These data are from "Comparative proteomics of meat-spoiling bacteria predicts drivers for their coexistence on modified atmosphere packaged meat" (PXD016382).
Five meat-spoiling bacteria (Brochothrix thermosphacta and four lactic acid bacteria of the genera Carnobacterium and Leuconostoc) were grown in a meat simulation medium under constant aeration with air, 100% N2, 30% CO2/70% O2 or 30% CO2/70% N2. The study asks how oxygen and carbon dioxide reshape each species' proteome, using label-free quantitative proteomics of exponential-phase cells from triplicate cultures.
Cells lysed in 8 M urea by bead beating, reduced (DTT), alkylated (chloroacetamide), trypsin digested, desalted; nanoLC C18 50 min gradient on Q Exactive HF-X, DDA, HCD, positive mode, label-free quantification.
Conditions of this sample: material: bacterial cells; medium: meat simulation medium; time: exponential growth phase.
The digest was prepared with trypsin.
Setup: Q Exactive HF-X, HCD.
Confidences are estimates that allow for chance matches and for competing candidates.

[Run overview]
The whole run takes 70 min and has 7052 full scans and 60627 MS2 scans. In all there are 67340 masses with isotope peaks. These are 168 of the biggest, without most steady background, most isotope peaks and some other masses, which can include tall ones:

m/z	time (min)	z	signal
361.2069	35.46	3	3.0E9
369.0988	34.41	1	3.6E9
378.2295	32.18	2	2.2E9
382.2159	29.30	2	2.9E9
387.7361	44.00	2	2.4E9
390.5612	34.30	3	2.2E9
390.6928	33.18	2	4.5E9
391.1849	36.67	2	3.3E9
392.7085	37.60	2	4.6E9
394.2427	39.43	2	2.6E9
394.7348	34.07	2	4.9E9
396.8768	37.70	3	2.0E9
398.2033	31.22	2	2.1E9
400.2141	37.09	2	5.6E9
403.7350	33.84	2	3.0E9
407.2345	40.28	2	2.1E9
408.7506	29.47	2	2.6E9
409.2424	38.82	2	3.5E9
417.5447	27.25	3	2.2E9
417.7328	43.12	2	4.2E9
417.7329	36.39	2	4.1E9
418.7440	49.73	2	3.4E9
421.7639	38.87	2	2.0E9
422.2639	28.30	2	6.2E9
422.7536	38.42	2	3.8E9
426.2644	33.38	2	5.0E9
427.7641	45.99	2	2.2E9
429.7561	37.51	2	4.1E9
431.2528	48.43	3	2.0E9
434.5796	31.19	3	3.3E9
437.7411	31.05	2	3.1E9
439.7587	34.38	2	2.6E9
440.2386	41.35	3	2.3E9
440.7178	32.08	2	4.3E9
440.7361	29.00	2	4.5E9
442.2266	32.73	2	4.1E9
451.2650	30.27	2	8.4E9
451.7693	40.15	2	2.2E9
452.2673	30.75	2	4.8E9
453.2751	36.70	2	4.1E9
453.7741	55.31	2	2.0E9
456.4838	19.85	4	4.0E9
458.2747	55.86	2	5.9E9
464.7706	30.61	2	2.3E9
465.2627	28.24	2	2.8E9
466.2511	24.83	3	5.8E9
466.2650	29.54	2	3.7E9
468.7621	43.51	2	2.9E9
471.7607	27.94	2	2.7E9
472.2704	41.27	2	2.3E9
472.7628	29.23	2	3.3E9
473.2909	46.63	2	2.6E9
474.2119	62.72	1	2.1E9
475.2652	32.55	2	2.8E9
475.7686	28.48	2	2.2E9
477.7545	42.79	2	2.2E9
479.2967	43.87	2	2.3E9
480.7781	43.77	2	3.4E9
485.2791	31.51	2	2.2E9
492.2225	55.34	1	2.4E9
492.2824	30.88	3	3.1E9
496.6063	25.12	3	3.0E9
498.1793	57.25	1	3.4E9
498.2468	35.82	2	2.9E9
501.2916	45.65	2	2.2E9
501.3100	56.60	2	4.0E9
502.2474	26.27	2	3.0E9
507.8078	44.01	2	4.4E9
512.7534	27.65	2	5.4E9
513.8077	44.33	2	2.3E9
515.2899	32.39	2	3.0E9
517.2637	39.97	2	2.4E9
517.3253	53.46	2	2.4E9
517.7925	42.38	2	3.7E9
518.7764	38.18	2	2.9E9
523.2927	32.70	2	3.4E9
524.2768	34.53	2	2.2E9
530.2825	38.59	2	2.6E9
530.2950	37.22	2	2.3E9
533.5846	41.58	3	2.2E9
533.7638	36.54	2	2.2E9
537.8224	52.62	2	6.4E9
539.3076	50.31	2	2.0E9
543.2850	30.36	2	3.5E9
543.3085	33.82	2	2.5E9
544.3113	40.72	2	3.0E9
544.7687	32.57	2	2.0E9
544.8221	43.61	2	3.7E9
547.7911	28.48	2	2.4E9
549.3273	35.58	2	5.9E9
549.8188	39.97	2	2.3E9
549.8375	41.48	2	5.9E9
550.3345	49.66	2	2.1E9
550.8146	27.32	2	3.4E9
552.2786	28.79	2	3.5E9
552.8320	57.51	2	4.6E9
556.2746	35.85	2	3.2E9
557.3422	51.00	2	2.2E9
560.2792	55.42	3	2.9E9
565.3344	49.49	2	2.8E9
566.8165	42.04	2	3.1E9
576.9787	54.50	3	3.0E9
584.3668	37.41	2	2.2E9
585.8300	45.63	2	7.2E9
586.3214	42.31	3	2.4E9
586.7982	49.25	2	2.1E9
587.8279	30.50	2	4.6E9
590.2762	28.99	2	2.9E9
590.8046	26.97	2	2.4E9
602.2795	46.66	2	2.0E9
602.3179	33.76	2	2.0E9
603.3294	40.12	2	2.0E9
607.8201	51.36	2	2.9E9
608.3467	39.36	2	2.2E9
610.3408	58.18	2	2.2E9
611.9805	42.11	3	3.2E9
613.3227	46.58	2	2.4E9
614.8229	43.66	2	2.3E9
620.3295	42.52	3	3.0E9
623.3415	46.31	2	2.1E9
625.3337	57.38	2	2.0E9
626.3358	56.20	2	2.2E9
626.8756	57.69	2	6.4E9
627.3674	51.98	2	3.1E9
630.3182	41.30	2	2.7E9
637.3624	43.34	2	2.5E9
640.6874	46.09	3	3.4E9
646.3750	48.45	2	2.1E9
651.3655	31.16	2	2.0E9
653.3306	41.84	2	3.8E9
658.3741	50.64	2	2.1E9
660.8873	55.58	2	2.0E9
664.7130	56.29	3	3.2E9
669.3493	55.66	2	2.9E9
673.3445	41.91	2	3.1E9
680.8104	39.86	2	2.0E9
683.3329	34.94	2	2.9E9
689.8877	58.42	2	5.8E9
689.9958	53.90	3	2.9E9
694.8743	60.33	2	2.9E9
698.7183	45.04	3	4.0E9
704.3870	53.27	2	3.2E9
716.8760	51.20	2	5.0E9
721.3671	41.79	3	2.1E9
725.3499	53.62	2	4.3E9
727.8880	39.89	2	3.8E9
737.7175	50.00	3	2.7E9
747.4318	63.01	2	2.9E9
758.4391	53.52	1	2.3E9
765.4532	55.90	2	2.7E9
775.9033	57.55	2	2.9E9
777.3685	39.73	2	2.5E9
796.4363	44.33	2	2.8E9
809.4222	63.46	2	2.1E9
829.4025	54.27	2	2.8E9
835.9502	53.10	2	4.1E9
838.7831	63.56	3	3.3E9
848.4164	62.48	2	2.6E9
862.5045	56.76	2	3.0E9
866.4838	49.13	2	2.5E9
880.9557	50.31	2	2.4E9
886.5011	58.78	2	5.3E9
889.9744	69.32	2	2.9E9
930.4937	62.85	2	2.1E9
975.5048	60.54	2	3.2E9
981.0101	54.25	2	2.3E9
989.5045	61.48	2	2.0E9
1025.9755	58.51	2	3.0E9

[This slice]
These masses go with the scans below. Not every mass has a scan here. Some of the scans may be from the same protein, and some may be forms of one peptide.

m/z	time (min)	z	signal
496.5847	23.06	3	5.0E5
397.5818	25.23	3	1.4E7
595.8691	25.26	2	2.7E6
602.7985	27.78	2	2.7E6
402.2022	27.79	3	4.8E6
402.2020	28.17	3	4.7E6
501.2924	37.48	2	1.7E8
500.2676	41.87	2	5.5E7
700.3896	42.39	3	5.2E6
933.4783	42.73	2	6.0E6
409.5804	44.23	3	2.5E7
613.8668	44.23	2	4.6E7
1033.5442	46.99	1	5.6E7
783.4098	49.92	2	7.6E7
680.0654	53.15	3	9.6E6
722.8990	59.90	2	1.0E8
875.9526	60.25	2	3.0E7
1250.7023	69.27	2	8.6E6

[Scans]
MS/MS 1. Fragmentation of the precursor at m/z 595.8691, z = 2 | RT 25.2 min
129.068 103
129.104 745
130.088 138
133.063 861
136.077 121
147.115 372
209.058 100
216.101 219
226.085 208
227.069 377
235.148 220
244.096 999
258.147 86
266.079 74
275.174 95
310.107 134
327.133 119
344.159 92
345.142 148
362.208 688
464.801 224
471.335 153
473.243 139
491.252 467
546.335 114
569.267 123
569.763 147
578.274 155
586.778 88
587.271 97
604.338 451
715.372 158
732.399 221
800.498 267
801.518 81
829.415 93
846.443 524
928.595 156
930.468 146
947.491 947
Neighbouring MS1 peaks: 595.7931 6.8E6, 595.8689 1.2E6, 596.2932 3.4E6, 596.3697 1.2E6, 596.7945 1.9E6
Sequences that fit:
- VYKTEVPVKK, near certain
Assignments:
- 129.104: y1-H2O
- 130.088: y1-NH3
- 136.077: immonium Y
- 147.115: y1
- 235.148: a2
- 464.801: y8^2+
- 471.335: y4
- 546.335: y9^2+
- 800.498: y7
- 928.595: y8
Likely interfering peptide: DQTNQLESQK, charge 2, m/z 595.79; its peaks: b2 244.096, y2 275.174, b3 345.142, y3 362.208, y4 491.252, y5 604.338, y6 732.399, y7 846.443, y8 947.491

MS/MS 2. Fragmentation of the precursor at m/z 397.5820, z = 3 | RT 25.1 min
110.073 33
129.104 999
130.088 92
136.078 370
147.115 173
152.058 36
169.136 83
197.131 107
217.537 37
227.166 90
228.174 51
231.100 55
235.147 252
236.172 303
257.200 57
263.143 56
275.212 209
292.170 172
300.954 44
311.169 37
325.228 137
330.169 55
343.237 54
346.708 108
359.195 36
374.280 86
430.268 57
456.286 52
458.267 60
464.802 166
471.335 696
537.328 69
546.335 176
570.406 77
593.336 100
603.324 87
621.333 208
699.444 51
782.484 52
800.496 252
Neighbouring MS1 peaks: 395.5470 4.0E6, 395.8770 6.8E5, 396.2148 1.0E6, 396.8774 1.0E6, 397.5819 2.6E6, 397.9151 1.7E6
The same neutral mass as scan 1, at another charge and at about the same time. The peaks in common include scan 1's y1, y4, y7, y8^2+ and y9^2+.
Sequences that fit:
- VYKTEVPVKK, near certain
Assignments:
- 129.104: y1-H2O
- 130.088: y1-NH3
- 136.078: immonium Y
- 147.115: y1
- 169.136: int VP-CO
- 197.131: int VP
- 228.174: int VK
- 231.100: int TE
- 235.147: a2
- 236.172: y4^2+
- 257.200: y2-H2O
- 263.143: b2
- 275.212: y2
- 292.170: int YK
- 311.169: b5^2+
- 325.228: int PVK
- 330.169: int TEV
- 359.195: int KTE
- 374.280: y3
- 456.286: y8-NH3^2+
- 458.267: int KTEV
- 464.802: y8^2+
- 471.335: y4
- 537.328: y9-H2O^2+
- 546.335: y9^2+
- 570.406: y5
- 593.336: a5
- 603.324: b5-H2O
- 621.333: b5
- 699.444: y6
- 782.484: y7-H2O
- 800.496: y7

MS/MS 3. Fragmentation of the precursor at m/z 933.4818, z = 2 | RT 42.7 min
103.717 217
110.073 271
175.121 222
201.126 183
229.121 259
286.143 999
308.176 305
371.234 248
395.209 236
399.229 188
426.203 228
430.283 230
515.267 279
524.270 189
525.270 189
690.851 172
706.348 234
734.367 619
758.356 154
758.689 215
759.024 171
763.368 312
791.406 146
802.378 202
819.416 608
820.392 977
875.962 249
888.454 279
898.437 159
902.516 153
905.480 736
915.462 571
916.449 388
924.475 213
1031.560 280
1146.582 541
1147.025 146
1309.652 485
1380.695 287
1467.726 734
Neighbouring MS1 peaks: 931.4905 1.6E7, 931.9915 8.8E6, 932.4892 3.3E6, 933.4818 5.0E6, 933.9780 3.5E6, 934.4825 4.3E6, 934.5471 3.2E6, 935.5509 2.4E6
Sequences that fit:
- DLGISAYDEETNKGVVR, near certain
Assignments:
- 175.121: y1
- 201.126: a2
- 229.121: b2
- 286.143: b3
- 371.234: a4
- 399.229: b4
- 430.283: y4
- 690.851: y12^2+
- 734.367: y13^2+
- 819.416: y15^2+
- 875.962: y16^2+
- 902.516: y8
- 924.475: precursor-H2O^2+
- 1031.560: y9
- 1146.582: y10
- 1309.652: y11
- 1380.695: y12
- 1467.726: y13

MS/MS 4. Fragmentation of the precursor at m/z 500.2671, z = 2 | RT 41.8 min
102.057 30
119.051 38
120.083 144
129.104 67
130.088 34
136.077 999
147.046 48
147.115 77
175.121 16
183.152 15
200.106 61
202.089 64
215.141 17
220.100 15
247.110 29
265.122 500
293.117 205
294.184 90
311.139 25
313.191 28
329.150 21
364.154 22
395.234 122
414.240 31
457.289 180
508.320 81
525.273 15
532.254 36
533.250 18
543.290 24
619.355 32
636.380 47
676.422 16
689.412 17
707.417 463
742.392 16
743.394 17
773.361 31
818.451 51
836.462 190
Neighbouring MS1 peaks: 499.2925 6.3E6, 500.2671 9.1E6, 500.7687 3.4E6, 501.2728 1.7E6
Sequences that fit:
- YEAQLTFK, near certain
Assignments:
- 102.057: immonium E
- 120.083: immonium F
- 129.104: y1-H2O
- 130.088: y1-NH3
- 136.077: immonium Y
- 147.115: y1
- 200.106: int AQ
- 215.141: int LT
- 265.122: a2
- 293.117: b2
- 294.184: y2
- 311.139: int EAQ-H2O
- 313.191: int AQL
- 329.150: int EAQ
- 364.154: b3
- 395.234: y3
- 414.240: int AQLT
- 508.320: y4
- 619.355: y5-NH3
- 636.380: y5
- 689.412: y6-H2O
- 707.417: y6
- 818.451: y7-H2O
- 836.462: y7

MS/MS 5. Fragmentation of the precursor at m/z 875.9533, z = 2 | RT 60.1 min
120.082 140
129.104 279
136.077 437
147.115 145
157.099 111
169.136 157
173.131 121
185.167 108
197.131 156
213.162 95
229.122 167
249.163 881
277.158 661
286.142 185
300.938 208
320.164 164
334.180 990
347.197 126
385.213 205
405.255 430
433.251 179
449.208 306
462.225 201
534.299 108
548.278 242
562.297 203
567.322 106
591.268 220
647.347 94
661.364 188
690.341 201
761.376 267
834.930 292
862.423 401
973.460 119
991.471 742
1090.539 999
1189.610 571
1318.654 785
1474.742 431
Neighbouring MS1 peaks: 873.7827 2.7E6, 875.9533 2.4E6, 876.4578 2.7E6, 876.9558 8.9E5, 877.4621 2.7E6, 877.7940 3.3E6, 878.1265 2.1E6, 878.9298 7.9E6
Sequences that fit:
- IYGVEVVETAVEDAEK, near certain
Assignments:
- 129.104: y1-H2O
- 136.077: immonium Y
- 147.115: y1
- 157.099: int GV
- 229.122: int VE
- 249.163: a2
- 277.158: b2
- 286.142: int GVE
- 320.164: int YGV
- 334.180: b3
- 347.197: y3
- 385.213: int GVEV
- 405.255: a4
- 433.251: b4
- 449.208: int YGVE
- 462.225: y4
- 534.299: a5
- 562.297: b5
- 591.268: y5
- 661.364: b6
- 690.341: y6
- 761.376: y7
- 862.423: y8
- 973.460: y9-H2O
- 991.471: y9
- 1090.539: y10
- 1189.610: y11
- 1318.654: y12
- 1474.742: y14

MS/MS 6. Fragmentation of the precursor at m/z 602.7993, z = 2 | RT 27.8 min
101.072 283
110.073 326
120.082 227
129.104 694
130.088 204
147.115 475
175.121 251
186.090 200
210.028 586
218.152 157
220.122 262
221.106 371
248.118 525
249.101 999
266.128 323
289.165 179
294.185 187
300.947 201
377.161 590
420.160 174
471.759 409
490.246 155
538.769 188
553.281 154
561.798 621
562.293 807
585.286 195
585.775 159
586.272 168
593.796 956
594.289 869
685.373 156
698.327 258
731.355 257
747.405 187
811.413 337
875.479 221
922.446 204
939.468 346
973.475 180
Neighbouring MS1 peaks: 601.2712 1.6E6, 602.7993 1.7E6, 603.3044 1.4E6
Sequences that fit:
- QHQIEQM[Oxidation]FK, near certain
Assignments:
- 101.072: a1
- 110.073: immonium H
- 120.082: immonium F
- 129.104: y1-H2O
- 130.088: y1-NH3
- 147.115: y1
- 248.118: b2-H2O
- 249.101: b2-NH3
- 266.128: b2
- 294.185: y2
- 377.161: b3-NH3
- 490.246: b4-NH3
- 538.769: y8^2+
- 593.796: precursor-H2O^2+
- 594.289: precursor-NH3^2+
- 698.327: y5
- 811.413: y6
- 875.479: y7-CH4SO
- 922.446: y7-NH3
- 939.468: y7

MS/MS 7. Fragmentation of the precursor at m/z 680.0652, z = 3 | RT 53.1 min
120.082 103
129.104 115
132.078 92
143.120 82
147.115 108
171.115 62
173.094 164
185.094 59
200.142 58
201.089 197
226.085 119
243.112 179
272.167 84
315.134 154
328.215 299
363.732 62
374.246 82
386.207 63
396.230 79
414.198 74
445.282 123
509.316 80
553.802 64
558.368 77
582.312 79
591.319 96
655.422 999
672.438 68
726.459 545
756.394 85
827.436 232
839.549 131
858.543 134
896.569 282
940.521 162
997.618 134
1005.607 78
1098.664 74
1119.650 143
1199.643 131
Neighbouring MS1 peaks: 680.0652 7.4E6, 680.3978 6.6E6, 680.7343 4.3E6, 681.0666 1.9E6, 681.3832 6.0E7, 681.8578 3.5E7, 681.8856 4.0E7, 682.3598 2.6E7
Sequences that fit:
- AENVDKVAITTGIAPLANLK, near certain
Assignments:
- 129.104: y1-H2O
- 143.120: int VA-CO
- 147.115: y1
- 171.115: int VA
- 173.094: a2
- 201.089: b2
- 315.134: b3
- 328.215: y6^2+
- 363.732: y7^2+
- 374.246: y3
- 396.230: int PLAN
- 445.282: y4
- 509.316: int PLANL
- 558.368: y5
- 591.319: b12-H2O^2+
- 655.422: y6
- 726.459: y7
- 756.394: b7
- 827.436: b8
- 839.549: y8
- 896.569: y9
- 940.521: b9
- 997.618: y10
- 1098.664: y11
- 1199.643: b12

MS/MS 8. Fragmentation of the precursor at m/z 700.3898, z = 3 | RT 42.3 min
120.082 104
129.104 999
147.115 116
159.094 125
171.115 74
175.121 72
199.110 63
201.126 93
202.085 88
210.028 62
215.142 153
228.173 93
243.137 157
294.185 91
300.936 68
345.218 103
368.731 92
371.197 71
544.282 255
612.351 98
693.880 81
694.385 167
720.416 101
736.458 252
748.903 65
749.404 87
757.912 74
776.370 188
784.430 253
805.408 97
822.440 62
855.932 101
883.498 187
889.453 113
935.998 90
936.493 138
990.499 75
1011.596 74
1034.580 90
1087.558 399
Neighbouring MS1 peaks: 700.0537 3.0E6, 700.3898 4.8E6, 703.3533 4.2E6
Sequences that fit:
- KVNVEVDVKPTLGMENPTK picked at isotope +1, near certain
Assignments:
- 129.104: y1-H2O
- 147.115: y1
- 228.173: b2
- 345.218: y3
- 544.282: y10^2+
- 694.385: precursor-NH3^3+
- 776.370: y7
- 784.430: b7
- 883.498: b8
- 889.453: y8
- 935.998: y17^2+
- 936.493: y17^2+ 13C
- 990.499: y9
- 1011.596: b9
- 1087.558: y10

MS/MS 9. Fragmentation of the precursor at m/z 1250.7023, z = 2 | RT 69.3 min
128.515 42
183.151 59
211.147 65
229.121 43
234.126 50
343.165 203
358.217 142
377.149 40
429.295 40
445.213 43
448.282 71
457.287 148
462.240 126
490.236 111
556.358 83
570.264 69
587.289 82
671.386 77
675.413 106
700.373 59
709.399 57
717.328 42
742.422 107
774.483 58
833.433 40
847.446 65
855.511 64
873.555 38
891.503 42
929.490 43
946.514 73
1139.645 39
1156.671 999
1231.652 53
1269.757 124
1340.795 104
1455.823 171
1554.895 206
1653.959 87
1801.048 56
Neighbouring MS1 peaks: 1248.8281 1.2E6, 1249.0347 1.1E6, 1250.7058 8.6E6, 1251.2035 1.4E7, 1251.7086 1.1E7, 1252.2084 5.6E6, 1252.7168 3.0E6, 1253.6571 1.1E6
Sequences that fit:
- IDNFPIFVVDAIPGEVVNLSITK, near certain
Assignments:
- 183.151: int PI-CO
- 211.147: int PI
- 229.121: b2
- 343.165: b3
- 358.217: int FPI
- 377.149: int DNF
- 448.282: y4
- 457.287: int PIFV
- 462.240: a4
- 490.236: b4
- 556.358: int PIFVV
- 570.264: b5-NH3
- 587.289: b5
- 671.386: int PIFVVD
- 675.413: y6
- 700.373: b6
- 774.483: y7
- 847.446: b7
- 873.555: y8
- 929.490: b8-NH3
- 946.514: b8
- 1139.645: y11-NH3
- 1156.671: y11
- 1231.652: b11
- 1269.757: y12
- 1340.795: y13
- 1455.823: y14
- 1554.895: y15
- 1653.959: y16

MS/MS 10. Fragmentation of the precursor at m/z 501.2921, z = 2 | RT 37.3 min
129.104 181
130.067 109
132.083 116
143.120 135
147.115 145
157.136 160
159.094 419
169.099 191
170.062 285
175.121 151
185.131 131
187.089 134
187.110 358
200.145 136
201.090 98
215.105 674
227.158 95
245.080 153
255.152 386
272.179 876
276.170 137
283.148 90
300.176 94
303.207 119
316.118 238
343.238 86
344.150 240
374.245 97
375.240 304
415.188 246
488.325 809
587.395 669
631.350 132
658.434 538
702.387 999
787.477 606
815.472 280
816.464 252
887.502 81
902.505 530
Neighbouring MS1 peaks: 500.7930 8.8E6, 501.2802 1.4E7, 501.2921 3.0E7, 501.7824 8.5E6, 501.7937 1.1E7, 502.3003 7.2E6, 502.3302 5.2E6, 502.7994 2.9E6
Sequences that fit:
- VDEAVIVTR, near certain
Assignments:
- 175.121: y1
- 187.110: a2
- 201.090: int EA
- 215.105: b2
- 245.080: int DE
- 276.170: y2
- 316.118: int DEA
- 344.150: b3
- 375.240: y3
- 415.188: b4
- 488.325: y4
- 587.395: y5
- 658.434: y6
- 787.477: y7
- 902.505: y8
Likely interfering peptide: WIAEQAGVK, charge 2, m/z 501.28; its peaks: y1 147.115, b2 300.176, y3 303.207, y4 374.245, y6 631.350, y7 702.387, y8 815.472

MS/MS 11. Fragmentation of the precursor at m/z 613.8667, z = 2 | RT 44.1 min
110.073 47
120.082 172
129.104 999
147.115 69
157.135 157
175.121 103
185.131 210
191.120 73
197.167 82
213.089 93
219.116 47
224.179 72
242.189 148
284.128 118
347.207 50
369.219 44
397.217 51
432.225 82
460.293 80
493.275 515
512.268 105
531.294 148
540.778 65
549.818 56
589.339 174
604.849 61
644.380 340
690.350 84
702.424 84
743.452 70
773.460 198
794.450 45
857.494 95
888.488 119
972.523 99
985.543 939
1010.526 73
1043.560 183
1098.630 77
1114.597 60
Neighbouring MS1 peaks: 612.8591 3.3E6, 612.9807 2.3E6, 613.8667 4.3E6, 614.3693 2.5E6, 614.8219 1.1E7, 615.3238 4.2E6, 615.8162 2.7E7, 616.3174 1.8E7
Sequences that fit:
- KLPDAIEIATR, near certain
Assignments:
- 157.135: int AI-CO
- 175.121: y1
- 185.131: int AI
- 213.089: int PD
- 224.179: b2-H2O
- 242.189: b2
- 284.128: int PDA
- 347.207: y3
- 460.293: y4
- 493.275: y9^2+
- 549.818: y10^2+
- 589.339: y5
- 702.424: y6
- 773.460: y7
- 888.488: y8
- 985.543: y9
- 1098.630: y10

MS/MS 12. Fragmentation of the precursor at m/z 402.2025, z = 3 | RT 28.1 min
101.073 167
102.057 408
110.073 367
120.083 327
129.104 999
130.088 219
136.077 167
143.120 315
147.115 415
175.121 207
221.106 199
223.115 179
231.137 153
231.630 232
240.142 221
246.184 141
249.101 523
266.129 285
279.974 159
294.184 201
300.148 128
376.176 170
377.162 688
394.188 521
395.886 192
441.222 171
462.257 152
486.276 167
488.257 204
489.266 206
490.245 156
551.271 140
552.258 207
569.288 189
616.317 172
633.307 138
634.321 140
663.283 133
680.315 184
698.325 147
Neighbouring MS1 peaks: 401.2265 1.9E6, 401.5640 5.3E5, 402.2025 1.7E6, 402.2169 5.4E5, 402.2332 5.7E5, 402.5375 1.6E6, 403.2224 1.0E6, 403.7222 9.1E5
The same neutral mass as scan 6, in a different charge state and at about the same time. Shared peaks include that scan's b2, y1, y2 and y5.
Sequences that fit:
- QHQIEQM[Oxidation]FK, near certain
Assignments:
- 101.073: a1
- 102.057: immonium E
- 110.073: immonium H
- 120.083: immonium F
- 129.104: y1-H2O
- 130.088: y1-NH3
- 147.115: y1
- 249.101: b2-NH3
- 266.129: b2
- 294.184: y2
- 376.176: b3-H2O
- 377.162: b3-NH3
- 394.188: b3
- 441.222: y3
- 489.266: b4-H2O
- 490.245: b4-NH3
- 551.271: y4-H2O
- 552.258: y4-NH3
- 569.288: y4
- 680.315: y5-H2O
- 698.325: y5

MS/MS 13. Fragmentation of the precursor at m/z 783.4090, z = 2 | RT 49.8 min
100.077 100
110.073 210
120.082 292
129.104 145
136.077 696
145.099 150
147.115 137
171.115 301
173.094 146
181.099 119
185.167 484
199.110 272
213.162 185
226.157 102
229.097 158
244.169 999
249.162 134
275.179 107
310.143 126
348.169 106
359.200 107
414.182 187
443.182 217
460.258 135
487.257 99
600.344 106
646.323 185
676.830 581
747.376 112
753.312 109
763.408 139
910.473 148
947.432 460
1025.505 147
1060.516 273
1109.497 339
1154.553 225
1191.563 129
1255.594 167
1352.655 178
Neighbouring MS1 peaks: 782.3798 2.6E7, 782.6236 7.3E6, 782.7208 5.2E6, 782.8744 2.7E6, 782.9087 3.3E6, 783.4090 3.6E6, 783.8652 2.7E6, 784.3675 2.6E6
Sequences that fit:
- LVPTEDFYIQDPK picked at isotope +1, near certain
Assignments:
- 120.082: immonium F
- 129.104: y1-H2O
- 136.077: immonium Y
- 147.115: y1
- 171.115: int PT-CO
- 181.099: int PT-H2O
- 185.167: a2
- 199.110: int PT
- 213.162: b2
- 226.157: y2-H2O
- 244.169: y2
- 359.200: y3
- 443.182: int PTED
- 487.257: y4
- 600.344: y5
- 676.830: y11^2+
- 763.408: y6
- 910.473: y7
- 1025.505: y8
- 1154.553: y9
- 1255.594: y10
- 1352.655: y11

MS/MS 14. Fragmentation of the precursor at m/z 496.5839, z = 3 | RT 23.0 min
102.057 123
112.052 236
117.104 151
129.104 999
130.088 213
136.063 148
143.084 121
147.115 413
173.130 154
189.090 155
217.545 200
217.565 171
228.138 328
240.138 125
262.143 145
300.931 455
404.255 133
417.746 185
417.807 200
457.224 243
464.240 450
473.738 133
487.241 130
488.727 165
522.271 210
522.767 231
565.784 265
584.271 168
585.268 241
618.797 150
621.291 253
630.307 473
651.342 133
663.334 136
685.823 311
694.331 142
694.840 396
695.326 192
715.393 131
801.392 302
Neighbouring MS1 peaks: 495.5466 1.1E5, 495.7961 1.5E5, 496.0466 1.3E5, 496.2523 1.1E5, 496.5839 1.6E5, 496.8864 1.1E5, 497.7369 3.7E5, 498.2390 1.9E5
Sequences that fit:
- VQESPNRAEDVDK picked at isotope +1, near certain
Assignments:
- 102.057: immonium E
- 129.104: y1-H2O
- 130.088: y1-NH3
- 147.115: y1
- 228.138: b2
- 262.143: y2
- 473.738: y8^2+
- 522.271: y9^2+
- 565.784: y10^2+
- 621.291: y11-H2O^2+
- 630.307: y11^2+
- 685.823: y12-NH3^2+
- 694.331: y12^2+

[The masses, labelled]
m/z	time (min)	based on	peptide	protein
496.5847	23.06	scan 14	VQESPNRAEDVDK picked at isotope +1	rlmD (or a close relative)
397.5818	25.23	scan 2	VYKTEVPVKK	rlmD
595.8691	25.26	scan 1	VYKTEVPVKK	rlmD
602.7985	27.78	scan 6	QHQIEQM[Oxidation]FK	rlmD
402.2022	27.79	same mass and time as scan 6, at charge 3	QHQIEQM[Oxidation]FK	rlmD
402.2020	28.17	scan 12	QHQIEQM[Oxidation]FK	rlmD
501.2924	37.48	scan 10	VDEAVIVTR	rlmD
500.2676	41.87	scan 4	YEAQLTFK	rlmD
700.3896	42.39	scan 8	KVNVEVDVKPTLGMENPTK picked at isotope +1	rlmD
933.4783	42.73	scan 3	DLGISAYDEETNKGVVR	rlmD
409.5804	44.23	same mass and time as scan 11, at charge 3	KLPDAIEIATR	rlmD
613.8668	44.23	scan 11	KLPDAIEIATR	rlmD
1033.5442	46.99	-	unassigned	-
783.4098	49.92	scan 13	LVPTEDFYIQDPK picked at isotope +1	rlmD
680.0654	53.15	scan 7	AENVDKVAITTGIAPLANLK	rlmD
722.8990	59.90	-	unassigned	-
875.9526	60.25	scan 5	IYGVEVVETAVEDAEK	rlmD
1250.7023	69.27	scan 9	IDNFPIFVVDAIPGEVVNLSITK	rlmD

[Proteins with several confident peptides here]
- Scans 1, 2, 3, 4, 5, 6, 7, 8, 9, 10, 11, 12, 13 and 14: 12 peptides of 23S rRNA (Uracil(1939)-C(5))-methyltransferase RlmD (rlmD, A0AB35G1W6). These scans cover residues 7-16, 37-59, 73-135, 163-184, 189-205, 228-238 and 339-354 of its 464 residues. 1 of the peptides could also come from a close relative.